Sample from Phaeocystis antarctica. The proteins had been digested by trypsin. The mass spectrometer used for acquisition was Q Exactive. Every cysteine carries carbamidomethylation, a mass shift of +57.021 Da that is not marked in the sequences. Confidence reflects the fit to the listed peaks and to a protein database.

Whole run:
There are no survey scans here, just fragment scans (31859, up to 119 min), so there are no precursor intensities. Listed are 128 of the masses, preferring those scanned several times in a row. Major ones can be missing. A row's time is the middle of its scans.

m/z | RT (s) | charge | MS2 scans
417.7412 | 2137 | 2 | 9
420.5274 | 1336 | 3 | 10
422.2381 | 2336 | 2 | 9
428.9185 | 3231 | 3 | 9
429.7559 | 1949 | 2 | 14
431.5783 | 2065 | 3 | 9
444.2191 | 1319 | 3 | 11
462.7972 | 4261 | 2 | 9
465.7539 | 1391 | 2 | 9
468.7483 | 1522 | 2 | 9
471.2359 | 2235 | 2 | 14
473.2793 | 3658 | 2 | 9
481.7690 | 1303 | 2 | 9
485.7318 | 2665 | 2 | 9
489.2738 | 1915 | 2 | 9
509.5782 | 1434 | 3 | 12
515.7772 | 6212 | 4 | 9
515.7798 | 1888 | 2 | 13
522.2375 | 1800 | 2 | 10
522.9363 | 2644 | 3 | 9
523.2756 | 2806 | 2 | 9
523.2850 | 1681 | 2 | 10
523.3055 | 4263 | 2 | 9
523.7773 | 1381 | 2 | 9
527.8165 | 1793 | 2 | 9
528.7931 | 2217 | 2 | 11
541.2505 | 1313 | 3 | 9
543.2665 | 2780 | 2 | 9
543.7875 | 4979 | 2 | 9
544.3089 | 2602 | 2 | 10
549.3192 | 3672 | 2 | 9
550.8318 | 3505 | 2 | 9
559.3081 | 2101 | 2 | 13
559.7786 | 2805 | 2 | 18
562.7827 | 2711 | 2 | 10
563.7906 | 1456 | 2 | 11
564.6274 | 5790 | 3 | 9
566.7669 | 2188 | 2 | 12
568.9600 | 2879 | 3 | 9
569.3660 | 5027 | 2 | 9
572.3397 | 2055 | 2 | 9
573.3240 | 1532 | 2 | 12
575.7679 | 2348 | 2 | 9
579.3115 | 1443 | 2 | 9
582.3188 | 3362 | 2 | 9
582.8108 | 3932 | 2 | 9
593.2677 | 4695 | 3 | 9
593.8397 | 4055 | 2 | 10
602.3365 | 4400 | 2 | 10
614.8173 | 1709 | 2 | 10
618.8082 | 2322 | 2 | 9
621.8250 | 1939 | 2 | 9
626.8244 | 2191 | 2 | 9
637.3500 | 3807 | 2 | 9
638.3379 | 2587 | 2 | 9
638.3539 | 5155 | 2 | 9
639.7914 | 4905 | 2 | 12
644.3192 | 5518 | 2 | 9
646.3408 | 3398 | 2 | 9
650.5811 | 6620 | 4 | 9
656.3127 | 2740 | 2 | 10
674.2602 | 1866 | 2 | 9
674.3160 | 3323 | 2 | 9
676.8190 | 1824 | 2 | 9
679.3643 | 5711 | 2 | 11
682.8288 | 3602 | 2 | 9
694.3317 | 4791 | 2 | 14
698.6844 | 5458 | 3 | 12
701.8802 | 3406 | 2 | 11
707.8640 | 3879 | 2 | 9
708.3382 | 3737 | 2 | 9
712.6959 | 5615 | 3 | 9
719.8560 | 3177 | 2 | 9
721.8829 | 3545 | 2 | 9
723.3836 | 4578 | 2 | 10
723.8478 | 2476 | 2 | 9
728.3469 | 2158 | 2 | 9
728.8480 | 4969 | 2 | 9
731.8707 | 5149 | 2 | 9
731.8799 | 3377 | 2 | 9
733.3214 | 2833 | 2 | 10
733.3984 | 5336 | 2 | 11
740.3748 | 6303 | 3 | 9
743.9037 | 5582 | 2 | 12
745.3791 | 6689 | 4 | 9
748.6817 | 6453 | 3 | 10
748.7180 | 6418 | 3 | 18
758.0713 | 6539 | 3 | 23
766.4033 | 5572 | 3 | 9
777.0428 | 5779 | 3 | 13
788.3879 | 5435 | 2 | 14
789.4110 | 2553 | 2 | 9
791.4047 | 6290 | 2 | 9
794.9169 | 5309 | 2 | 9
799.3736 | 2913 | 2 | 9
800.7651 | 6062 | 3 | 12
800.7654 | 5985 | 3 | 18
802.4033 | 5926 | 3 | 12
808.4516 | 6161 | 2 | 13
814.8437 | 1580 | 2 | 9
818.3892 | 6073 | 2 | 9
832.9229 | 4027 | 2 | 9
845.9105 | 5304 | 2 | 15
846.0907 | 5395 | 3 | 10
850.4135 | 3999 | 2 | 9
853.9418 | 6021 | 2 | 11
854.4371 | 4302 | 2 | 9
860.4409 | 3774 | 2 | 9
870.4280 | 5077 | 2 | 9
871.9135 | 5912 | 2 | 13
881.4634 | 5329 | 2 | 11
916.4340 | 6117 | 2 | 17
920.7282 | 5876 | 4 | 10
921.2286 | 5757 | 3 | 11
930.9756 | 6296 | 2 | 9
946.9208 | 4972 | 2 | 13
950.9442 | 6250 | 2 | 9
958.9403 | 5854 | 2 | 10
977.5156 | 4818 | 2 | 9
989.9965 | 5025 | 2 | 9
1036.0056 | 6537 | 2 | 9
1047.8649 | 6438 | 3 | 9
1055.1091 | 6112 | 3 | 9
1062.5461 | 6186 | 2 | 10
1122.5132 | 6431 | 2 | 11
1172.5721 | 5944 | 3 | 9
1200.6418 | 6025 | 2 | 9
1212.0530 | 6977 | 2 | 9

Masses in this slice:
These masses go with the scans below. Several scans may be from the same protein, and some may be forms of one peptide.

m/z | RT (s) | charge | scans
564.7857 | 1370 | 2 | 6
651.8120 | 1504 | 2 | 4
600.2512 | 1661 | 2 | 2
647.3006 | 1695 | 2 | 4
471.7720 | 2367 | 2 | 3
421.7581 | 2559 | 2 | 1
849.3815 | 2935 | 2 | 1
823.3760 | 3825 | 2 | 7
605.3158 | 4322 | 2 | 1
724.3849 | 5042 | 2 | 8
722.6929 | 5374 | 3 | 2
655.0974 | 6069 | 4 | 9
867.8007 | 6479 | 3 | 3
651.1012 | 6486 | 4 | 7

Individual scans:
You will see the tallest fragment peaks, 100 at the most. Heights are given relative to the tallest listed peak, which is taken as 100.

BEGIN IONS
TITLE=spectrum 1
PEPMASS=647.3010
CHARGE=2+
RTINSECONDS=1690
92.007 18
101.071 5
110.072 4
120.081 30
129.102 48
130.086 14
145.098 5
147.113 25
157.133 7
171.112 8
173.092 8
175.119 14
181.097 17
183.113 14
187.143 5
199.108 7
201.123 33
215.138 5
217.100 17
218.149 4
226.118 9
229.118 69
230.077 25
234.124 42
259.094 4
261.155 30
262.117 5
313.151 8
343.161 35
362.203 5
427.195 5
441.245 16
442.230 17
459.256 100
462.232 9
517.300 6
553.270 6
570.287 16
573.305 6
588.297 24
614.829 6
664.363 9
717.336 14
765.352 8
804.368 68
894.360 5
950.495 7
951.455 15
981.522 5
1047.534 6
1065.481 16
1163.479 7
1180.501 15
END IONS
Fragment annotation: 459.256 -> y4 | 229.118 -> b2 | 804.368 -> y7 | 129.102 -> y1-H2O | 234.124 -> int NF-CO | 343.161 -> b3 | 201.123 -> a2 | 120.081 -> imm. F | 261.155 -> y2 | 230.077 -> int DN | 147.113 -> y1 | 588.297 -> y5 | 442.230 -> y4-NH3 | 181.097 -> int PT-H2O | 441.245 -> y4-H2O | 1065.481 -> y9 | 570.287 -> y5-H2O | 1180.501 -> y10 | 717.336 -> y6 | 130.086 -> y1-NH3 | 171.112 -> int PT-CO | 313.151 -> int PTN | 1163.479 -> y10-NH3 | 199.108 -> int PT | 362.203 -> y3 | 262.117 -> int NF | 259.094 -> int EE
Candidates: {"IDNFSEEPTNK": 0.99}
Source protein: Nucleolar protein 56 (PANT1444_LOCUS14298, A0A7S0EYM4)

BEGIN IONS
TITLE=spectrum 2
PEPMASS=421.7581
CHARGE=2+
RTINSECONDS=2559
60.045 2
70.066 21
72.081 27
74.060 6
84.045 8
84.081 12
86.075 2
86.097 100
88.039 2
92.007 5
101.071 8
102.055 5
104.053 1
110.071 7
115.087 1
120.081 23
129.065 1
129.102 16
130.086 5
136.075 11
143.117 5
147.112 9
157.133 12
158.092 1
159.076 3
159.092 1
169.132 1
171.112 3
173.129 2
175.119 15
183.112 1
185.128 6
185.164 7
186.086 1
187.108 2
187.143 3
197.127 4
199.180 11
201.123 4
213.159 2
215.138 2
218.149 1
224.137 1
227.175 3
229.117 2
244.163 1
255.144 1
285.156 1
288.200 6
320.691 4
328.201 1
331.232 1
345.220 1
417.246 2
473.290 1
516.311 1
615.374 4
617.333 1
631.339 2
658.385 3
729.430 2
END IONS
Fragment annotation: no ion series assigned
Candidates: no reliable match

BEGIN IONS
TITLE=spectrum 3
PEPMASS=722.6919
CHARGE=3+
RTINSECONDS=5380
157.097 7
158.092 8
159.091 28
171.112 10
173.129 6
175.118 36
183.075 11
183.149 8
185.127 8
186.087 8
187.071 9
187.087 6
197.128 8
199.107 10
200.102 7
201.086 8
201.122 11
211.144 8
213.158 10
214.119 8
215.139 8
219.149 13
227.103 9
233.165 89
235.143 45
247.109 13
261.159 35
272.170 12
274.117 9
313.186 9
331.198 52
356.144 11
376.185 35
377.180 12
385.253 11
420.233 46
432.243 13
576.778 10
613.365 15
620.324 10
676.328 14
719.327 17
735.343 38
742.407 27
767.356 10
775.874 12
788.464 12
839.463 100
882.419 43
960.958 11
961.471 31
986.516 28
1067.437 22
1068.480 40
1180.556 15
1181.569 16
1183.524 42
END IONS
Fragment annotation: 839.463 -> y7 | 420.233 -> y7 2+ | 175.118 -> y1 | 986.516 -> y8 | 742.407 -> y6 | 613.365 -> y5 | 272.170 -> y2 | 183.075 -> b2-NH3 | 356.144 -> int PEE | 385.253 -> y3 | 158.092 -> y1-NH3 | 200.102 -> b2
Candidates: {"AQDQPHENFIFPEEVLPR": 0.99}
Source protein: Photosystem II D2 protein (psbD, G9FIC0)

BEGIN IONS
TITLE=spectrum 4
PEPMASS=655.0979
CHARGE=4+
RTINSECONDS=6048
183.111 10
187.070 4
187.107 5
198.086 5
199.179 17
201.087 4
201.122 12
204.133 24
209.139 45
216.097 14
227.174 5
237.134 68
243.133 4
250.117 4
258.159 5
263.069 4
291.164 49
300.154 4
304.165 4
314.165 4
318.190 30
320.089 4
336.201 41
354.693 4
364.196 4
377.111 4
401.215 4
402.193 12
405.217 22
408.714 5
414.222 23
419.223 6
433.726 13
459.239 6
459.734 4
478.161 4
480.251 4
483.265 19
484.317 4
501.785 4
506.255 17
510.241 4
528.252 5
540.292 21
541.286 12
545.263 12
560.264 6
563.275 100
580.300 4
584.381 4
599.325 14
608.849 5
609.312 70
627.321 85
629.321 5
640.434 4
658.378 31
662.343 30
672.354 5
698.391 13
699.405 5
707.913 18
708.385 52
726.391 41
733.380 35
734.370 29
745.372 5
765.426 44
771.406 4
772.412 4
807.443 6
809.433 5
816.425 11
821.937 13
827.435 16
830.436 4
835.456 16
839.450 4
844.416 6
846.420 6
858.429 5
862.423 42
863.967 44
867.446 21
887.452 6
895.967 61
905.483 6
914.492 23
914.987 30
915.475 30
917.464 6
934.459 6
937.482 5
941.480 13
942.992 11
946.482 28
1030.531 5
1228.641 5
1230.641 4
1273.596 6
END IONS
Fragment annotation: 563.275 -> y6 | 627.321 -> b6 | 609.312 -> b6-H2O | 237.134 -> b2 | 895.967 -> y18 2+ | 708.385 -> b7-H2O | 291.164 -> y3 | 209.139 -> a2 | 765.426 -> y15 2+ | 863.967 -> y18-CH4SO 2+ | 862.423 -> y9 | 336.201 -> b3 | 726.391 -> b7 | 733.380 -> y8 | 658.378 -> y13 2+ | 914.987 -> y19-CH4SO 2+ isotope | 318.190 -> b3-H2O | 662.343 -> y7 | 946.482 -> y19 2+ | 204.133 -> y2 | 414.222 -> b8 2+ | 914.492 -> y19-CH4SO 2+ | 405.217 -> b8-H2O 2+ | 867.446 -> y17 2+ | 540.292 -> b5 | 483.265 -> b4 | 707.913 -> y14 2+ | 506.255 -> y5 | 827.435 -> b8 | 835.456 -> y17-CH4SO 2+ | 216.097 -> int SQ | 599.325 -> a6 | 821.937 -> b16 2+ | 698.391 -> a7 | 941.480 -> b10 | 433.726 -> b9-H2O 2+ | 402.193 -> y4-NH3 | 545.263 -> y6-H2O | 201.122 -> int VT | 942.992 -> b18 2+ | 183.111 -> int VT-H2O | 887.452 -> y18-NH3 2+ | 419.223 -> y4 | 844.416 -> y9-H2O | 699.405 -> y14-NH3 2+ | 937.482 -> y19-H2O 2+ | 198.086 -> int SQ-H2O | 1030.531 -> y21-H2O 2+ | 809.433 -> b8-H2O | 608.849 -> y12 2+ | 187.107 -> y2-NH3 | 830.436 -> y16-NH3 2+ | 314.165 -> b6 2+ | 401.215 -> y4-H2O | 377.111 -> int GGM(ox)D | 201.087 -> int EA | 354.693 -> b7-H2O 2+ | 304.165 -> int VFG | 300.154 -> int EAV | 243.133 -> int IE | 320.089 -> int GM(ox)D | 263.069 -> int M(ox)D
Candidates: {"HVVFGSVTGGM(ox)DVVK(me3)AIEAVGSQSGK": 0.85, "anything else": 0.15}
Source protein: Peptidyl-prolyl cis-trans isomerase (PANT1444_LOCUS21811, A0A7S0I674)

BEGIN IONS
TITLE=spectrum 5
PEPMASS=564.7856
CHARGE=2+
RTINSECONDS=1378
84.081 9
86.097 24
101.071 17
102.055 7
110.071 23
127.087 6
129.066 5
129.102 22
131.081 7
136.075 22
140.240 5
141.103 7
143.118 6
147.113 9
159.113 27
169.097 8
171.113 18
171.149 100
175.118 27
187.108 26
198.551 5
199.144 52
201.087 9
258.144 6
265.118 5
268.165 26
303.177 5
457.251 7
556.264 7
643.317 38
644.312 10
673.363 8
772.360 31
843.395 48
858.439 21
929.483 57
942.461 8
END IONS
Fragment annotation: 843.395 -> y8 | 643.317 -> y6 | 772.360 -> y7 | 159.113 -> a2 | 175.118 -> y1 | 268.165 -> b3-H2O | 187.108 -> b2 | 169.097 -> b2-H2O | 942.461 -> y9 | 102.055 -> imm. E | 457.251 -> y4 | 258.144 -> int SVA
Candidates: {"VSVAEGENAPR": 0.99}
Source protein: Calmodulin (PANT1444_LOCUS21147, A0A7S0I5E3)

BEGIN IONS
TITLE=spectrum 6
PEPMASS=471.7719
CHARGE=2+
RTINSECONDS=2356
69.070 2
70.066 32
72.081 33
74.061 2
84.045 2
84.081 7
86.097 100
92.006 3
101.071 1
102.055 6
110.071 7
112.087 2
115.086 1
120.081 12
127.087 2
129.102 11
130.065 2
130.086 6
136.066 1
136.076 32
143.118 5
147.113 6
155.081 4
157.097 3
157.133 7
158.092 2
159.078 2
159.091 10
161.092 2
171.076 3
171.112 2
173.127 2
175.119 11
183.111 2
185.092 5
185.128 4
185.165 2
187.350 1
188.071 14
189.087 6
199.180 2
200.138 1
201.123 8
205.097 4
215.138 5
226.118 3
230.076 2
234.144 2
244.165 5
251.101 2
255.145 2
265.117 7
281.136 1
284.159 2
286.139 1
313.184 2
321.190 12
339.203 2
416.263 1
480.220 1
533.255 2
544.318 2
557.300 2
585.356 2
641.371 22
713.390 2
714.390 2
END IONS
Fragment annotation: 86.097 -> imm. L/I | 70.066 -> imm. P | 641.371 -> y6 | 321.190 -> y6 2+ | 175.119 -> y1 | 201.123 -> int SI | 157.133 -> int LA-CO | 189.087 -> b2 | 185.128 -> int LA | 226.118 -> int PQ | 171.076 -> b2-H2O | 84.045 -> imm. Q-NH3 | 544.318 -> y5 | 183.111 -> int SI-H2O | 74.061 -> a1 | 158.092 -> y1-NH3 | 161.092 -> a2 | 284.159 -> b3-H2O | 313.184 -> int QLA | 112.087 -> imm. R-NH3 | 339.203 -> int IPQ | 173.127 -> int SI-CO | 101.071 -> imm. Q | 416.263 -> y4
Candidates: {"TSIPQLAGR": 0.99}
Source protein: peptidylprolyl isomerase (PANT1444_LOCUS20519, A0A7S0I4M1)

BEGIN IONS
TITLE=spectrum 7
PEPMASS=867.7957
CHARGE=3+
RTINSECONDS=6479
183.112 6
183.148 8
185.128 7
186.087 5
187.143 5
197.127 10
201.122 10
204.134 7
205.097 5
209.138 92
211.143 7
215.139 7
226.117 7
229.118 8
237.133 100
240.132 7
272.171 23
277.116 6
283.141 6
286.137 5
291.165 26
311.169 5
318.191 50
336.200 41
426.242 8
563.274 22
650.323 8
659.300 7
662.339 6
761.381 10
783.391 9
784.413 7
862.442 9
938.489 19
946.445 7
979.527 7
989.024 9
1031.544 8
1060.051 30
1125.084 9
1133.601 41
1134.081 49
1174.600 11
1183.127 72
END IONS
Fragment annotation: 237.133 -> b2 | 209.138 -> a2 | 1183.127 -> y24 2+ | 318.191 -> b3-H2O | 1133.601 -> y23 2+ | 336.200 -> b3 | 1060.051 -> y22 2+ | 291.165 -> y3 | 563.274 -> y6 | 938.489 -> y19 2+ | 1174.600 -> y24-NH3 2+ | 201.122 -> int VT | 1125.084 -> y23-NH3 2+ | 1031.544 -> y21 2+ | 979.527 -> y20-NH3 2+ | 185.128 -> int AI | 204.134 -> y2 | 662.339 -> y7 | 183.112 -> int VT-H2O | 205.097 -> int FG
Candidates: {"HVVFGSVTGGMDVVK(me3)AIEAVGSQSGK": 0.30, "anything else": 0.70}
Source protein: Peptidyl-prolyl cis-trans isomerase (PANT1444_LOCUS21811, A0A7S0I674), if the peptide is right

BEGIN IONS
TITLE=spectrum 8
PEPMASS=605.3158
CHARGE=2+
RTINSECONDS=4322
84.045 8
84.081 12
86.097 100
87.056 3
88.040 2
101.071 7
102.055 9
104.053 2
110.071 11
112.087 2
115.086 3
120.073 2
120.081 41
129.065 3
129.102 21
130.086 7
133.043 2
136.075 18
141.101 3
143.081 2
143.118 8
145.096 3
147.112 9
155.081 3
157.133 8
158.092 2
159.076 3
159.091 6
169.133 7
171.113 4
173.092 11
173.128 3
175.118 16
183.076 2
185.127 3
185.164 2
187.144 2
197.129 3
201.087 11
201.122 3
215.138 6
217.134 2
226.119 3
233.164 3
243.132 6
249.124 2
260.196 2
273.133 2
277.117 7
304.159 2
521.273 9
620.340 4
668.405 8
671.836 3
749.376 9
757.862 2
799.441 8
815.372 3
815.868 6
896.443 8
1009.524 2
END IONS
Fragment annotation: 86.097 -> imm. L/I | 120.081 -> imm. F | 129.102 -> y1-H2O | 84.081 -> imm. K-NH3 | 173.092 -> a2 | 201.087 -> b2 | 521.273 -> y4 | 102.055 -> a1 | 749.376 -> y6 | 147.112 -> y1 | 896.443 -> y7 | 157.133 -> int AI-CO | 84.045 -> imm. E-H2O | 277.117 -> int FE | 130.086 -> y1-NH3 | 620.340 -> y5 | 173.128 -> int VT-CO | 185.127 -> int AI | 201.122 -> int VT | 133.043 -> imm. C(cam) | 1009.524 -> y8 | 249.124 -> int FE-CO | 183.076 -> b2-H2O | 260.196 -> y2
Candidates: {"EAIFEVTCLK": 0.90}
Source protein: peptidylprolyl isomerase (PANT1444_LOCUS20519, A0A7S0I4M1)

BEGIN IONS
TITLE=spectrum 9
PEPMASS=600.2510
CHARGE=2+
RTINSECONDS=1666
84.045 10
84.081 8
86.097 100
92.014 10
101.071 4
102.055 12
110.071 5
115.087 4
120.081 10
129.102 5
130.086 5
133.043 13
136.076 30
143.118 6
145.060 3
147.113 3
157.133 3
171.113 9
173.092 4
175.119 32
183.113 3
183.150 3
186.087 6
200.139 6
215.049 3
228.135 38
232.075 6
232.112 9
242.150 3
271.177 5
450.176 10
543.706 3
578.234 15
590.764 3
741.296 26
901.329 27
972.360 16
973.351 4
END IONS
Fragment annotation: 86.097 -> imm. L/I | 228.135 -> b3 | 175.119 -> y1 | 136.076 -> imm. Y | 901.329 -> y6 | 741.296 -> y5 | 972.360 -> y7 | 578.234 -> y4 | 133.043 -> imm. C(cam) | 450.176 -> y3 | 84.045 -> imm. Q-NH3 | 171.113 -> int GL | 143.118 -> int GL-CO | 200.139 -> a3 | 232.075 -> int AC | 101.071 -> imm. Q | 242.150 -> int GLA
Candidates: {"GGLACYQCDR": 0.99}
Source protein: cGMP-dependent protein kinase (PANT1444_LOCUS20187, A0A7S0NF65)

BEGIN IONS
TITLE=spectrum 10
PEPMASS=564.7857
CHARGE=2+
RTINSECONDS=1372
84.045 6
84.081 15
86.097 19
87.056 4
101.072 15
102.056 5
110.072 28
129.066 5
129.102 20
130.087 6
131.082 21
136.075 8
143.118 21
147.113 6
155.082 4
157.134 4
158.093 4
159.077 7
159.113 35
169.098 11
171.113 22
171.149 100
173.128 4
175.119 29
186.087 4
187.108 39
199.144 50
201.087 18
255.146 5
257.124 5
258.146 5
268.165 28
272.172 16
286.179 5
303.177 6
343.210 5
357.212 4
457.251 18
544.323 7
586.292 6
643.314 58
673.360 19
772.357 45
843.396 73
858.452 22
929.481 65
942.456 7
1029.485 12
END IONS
The same precursor as scan 5 and at about the same time. Shared peaks include that scan's b2, y1, y4, y6, y7, y8 and y9.
Fragment annotation: 843.396 -> y8 | 643.314 -> y6 | 772.357 -> y7 | 187.108 -> b2 | 159.113 -> a2 | 175.119 -> y1 | 268.165 -> b3-H2O | 171.113 -> int VA | 143.118 -> int VA-CO | 457.251 -> y4 | 201.087 -> int AE | 272.172 -> y2 | 1029.485 -> y10 | 169.098 -> b2-H2O | 942.456 -> y9 | 84.045 -> imm. E-H2O | 586.292 -> y5 | 343.210 -> y3 | 102.056 -> imm. E | 258.146 -> int SVA | 255.146 -> y2-NH3 | 286.179 -> b3 | 87.056 -> imm. N | 357.212 -> b4 | 186.087 -> int NA | 158.093 -> y1-NH3
Candidates: {"VSVAEGENAPR": 0.99}
Source protein: Calmodulin (PANT1444_LOCUS21147, A0A7S0I5E3)

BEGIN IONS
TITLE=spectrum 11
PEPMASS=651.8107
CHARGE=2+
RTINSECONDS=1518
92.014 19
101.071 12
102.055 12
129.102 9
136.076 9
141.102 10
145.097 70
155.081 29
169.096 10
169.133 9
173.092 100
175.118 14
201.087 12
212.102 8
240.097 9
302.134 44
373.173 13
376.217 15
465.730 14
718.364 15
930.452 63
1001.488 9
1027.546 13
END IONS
Fragment annotation: 173.092 -> b2 | 145.097 -> a2 | 930.452 -> y10 | 302.134 -> b3 | 155.081 -> b2-H2O | 376.217 -> y4 | 465.730 -> y10 2+ | 373.173 -> b4 | 102.055 -> imm. E | 201.087 -> int AE | 169.096 -> int AP | 141.102 -> int AP-CO | 129.102 -> y1-H2O | 1001.488 -> y11
Candidates: {"TAEAPDGGLDSAAK": 0.90}
Source protein: Calmodulin (PANT1444_LOCUS21147, A0A7S0I5E3)

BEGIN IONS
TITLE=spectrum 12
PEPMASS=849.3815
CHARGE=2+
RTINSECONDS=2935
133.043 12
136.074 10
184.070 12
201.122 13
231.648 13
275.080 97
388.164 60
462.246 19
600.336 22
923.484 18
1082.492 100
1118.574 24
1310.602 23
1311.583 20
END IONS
Fragment annotation: 1118.574 -> y8
Candidates: {"EGDMFLMWAQQWR": 0.60, "anything else": 0.40}
Source protein: Uncharacterized protein (PANT1444_LOCUS3203, A0A7S0HEY3), if the peptide is right

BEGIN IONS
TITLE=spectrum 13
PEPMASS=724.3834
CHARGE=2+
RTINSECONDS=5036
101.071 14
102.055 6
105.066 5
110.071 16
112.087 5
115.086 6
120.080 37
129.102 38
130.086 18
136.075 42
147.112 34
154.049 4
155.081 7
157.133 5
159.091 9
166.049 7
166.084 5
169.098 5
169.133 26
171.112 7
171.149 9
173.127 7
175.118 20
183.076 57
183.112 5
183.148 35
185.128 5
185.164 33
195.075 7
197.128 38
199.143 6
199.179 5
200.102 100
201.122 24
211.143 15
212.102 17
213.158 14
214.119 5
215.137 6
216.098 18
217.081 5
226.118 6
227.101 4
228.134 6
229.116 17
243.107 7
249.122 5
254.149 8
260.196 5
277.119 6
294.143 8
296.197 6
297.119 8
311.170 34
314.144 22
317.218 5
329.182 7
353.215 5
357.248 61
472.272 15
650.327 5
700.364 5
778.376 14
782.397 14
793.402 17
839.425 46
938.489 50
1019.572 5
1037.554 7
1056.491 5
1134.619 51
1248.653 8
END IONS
Fragment annotation: no ion series assigned
Candidates: unassigned

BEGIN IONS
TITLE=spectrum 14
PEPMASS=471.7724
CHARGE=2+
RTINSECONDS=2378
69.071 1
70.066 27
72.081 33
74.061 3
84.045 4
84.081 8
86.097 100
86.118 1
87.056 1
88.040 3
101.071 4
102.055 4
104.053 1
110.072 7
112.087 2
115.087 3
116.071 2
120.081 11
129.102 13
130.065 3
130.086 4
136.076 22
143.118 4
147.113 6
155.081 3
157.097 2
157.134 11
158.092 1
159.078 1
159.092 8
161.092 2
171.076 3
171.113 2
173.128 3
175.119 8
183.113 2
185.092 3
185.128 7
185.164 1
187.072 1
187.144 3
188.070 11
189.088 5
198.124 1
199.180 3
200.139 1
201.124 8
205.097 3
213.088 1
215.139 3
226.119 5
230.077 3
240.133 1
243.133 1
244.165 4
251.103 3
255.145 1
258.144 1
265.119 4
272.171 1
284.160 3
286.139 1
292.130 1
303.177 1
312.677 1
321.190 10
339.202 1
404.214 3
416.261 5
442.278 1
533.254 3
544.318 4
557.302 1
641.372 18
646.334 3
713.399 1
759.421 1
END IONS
The same precursor as scan 6 and at about the same time. The peaks in common include that scan's b2, y1, y4, y5, y6 and y6 2+.
Fragment annotation: 86.097 -> imm. L/I | 70.066 -> imm. P | 641.372 -> y6 | 157.134 -> int LA-CO | 321.190 -> y6 2+ | 175.119 -> y1 | 201.124 -> int SI | 185.128 -> int LA | 416.261 -> y4 | 226.119 -> int PQ | 189.088 -> b2 | 84.045 -> imm. Q-NH3 | 101.071 -> imm. Q | 544.318 -> y5 | 284.160 -> b3-H2O | 173.128 -> int SI-CO | 74.061 -> a1 | 171.076 -> b2-H2O | 112.087 -> imm. R-NH3 | 161.092 -> a2 | 183.113 -> int SI-H2O | 158.092 -> y1-NH3 | 339.202 -> int IPQ | 312.677 -> y6-NH3 2+ | 198.124 -> int PQ-CO | 303.177 -> y3
Candidates: {"TSIPQLAGR": 0.99}
Source protein: peptidylprolyl isomerase (PANT1444_LOCUS20519, A0A7S0I4M1)

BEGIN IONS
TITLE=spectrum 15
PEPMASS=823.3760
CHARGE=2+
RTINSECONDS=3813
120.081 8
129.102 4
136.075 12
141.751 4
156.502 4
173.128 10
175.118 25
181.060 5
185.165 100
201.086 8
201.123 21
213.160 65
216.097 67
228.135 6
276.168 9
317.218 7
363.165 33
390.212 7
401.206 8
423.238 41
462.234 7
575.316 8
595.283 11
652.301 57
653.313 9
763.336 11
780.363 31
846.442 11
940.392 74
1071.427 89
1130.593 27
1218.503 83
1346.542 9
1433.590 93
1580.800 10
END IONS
Fragment annotation: 185.165 -> a2 | 1433.590 -> y12 | 1071.427 -> y9 | 1218.503 -> y10 | 940.392 -> y8 | 216.097 -> int SQ | 213.160 -> b2 | 652.301 -> y6 | 423.238 -> y3 | 363.165 -> int SQF | 780.363 -> y7 | 175.118 -> y1 | 201.123 -> int IS | 595.283 -> y5 | 763.336 -> y7-NH3 | 173.128 -> int IS-CO | 1346.542 -> y11 | 276.168 -> y2 | 120.081 -> imm. F | 575.316 -> b5
Candidates: {"VISQFMCQGGDFTR": 0.99}
Source protein: Peptidyl-prolyl cis-trans isomerase (PANT1444_LOCUS21811, A0A7S0I674)

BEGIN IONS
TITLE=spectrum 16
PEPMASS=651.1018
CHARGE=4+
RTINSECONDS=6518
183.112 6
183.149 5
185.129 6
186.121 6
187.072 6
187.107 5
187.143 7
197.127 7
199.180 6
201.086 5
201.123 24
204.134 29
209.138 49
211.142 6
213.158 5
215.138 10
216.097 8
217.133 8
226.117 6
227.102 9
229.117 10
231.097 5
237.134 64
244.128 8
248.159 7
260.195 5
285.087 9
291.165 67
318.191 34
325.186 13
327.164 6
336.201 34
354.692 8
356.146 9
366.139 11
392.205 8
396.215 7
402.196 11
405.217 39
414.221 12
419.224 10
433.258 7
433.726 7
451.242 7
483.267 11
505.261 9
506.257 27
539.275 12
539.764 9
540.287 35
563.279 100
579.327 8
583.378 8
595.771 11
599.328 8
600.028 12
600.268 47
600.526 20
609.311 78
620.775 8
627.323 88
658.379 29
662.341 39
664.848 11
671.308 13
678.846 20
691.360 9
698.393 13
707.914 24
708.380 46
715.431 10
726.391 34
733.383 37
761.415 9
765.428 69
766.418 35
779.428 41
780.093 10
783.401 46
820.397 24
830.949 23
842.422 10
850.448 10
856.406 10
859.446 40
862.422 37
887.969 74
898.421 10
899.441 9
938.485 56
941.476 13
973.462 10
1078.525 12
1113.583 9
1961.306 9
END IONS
Against scan 4, this peptide measures about 15.98 Da lighter. Shared peaks include that scan's y5, y6, y7, y8, y9, y13 2+, y14 2+ and y15 2+. Shifted by that mass, divided by the ion's charge: that scan's y18 2+ to 887.969, y19 2+ to 938.485.
Fragment annotation: 563.279 -> y6 | 627.323 -> b6 | 609.311 -> b6-H2O | 887.969 -> y18 2+ | 765.428 -> y15 2+ | 291.165 -> y3 | 237.134 -> b2 | 938.485 -> y19 2+ | 209.138 -> a2 | 708.380 -> b7-H2O | 405.217 -> b8-H2O 2+ | 662.341 -> y7 | 733.383 -> y8 | 862.422 -> y9 | 540.287 -> b5 | 726.391 -> b7 | 318.191 -> b3-H2O | 336.201 -> b3 | 204.134 -> y2 | 658.379 -> y13 2+ | 506.257 -> y5 | 707.914 -> y14 2+ | 201.123 -> int VT | 830.949 -> y16 2+ | 941.476 -> b10 | 698.393 -> a7 | 414.221 -> b8 2+ | 402.196 -> y4-NH3 | 483.267 -> b4 | 850.448 -> y17-H2O 2+ | 419.224 -> y4 | 599.328 -> a6 | 354.692 -> b7-H2O 2+ | 244.128 -> int GSV | 216.097 -> int SQ | 433.726 -> b9-H2O 2+ | 186.121 -> y2-H2O | 185.129 -> int AI | 183.112 -> int VT-H2O | 226.117 -> int GSV-H2O | 201.086 -> int EA | 187.107 -> y2-NH3
Candidates: {"HVVFGSVTGGMDVVK(me3)AIEAVGSQSGK": 0.85, "anything else": 0.15}
Source protein: Peptidyl-prolyl cis-trans isomerase (PANT1444_LOCUS21811, A0A7S0I674)

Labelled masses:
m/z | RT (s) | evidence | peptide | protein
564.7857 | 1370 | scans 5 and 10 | VSVAEGENAPR | Calmodulin (A0A7S0I5E3)
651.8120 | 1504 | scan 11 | TAEAPDGGLDSAAK | Calmodulin (A0A7S0I5E3)
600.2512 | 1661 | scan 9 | GGLACYQCDR | cGMP-dependent protein kinase (A0A7S0NF65)
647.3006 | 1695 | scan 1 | IDNFSEEPTNK | Nucleolar protein 56 (A0A7S0EYM4)
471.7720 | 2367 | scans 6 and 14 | TSIPQLAGR | peptidylprolyl isomerase (A0A7S0I4M1)
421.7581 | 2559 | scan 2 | unlabelled | -
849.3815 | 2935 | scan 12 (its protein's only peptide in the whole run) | EGDMFLMWAQQWR (uncertain) | Uncharacterized protein (A0A7S0HEY3), if the peptide is right (rests on one peptide)
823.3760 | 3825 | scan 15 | VISQFMCQGGDFTR | Peptidyl-prolyl cis-trans isomerase (A0A7S0I674)
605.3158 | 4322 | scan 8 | EAIFEVTCLK | peptidylprolyl isomerase (A0A7S0I4M1)
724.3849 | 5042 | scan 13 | unlabelled | -
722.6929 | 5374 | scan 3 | AQDQPHENFIFPEEVLPR | psbD
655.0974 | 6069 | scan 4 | HVVFGSVTGGM(ox)DVVK(me3)AIEAVGSQSGK | Peptidyl-prolyl cis-trans isomerase (A0A7S0I674)
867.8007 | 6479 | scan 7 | HVVFGSVTGGMDVVK(me3)AIEAVGSQSGK (only a guess) | Peptidyl-prolyl cis-trans isomerase (A0A7S0I674), if the peptide is right
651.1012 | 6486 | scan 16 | HVVFGSVTGGMDVVK(me3)AIEAVGSQSGK | Peptidyl-prolyl cis-trans isomerase (A0A7S0I674)

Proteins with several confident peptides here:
- Scans 4, 15 and 16: 2 peptides of Peptidyl-prolyl cis-trans isomerase (PANT1444_LOCUS21811, A0A7S0I674). These scans cover residues 63-76 and 133-158 of its 172 residues. Scan 7 may belong here too.
- Scans 5, 10 and 11: 2 peptides of Calmodulin (PANT1444_LOCUS21147, A0A7S0I5E3). These scans cover residues 423-433 and 582-595 of its 1058 residues.
- Scans 6, 8 and 14: 2 peptides of peptidylprolyl isomerase (PANT1444_LOCUS20519, A0A7S0I4M1). These scans cover residues 286-304 of its 547 residues.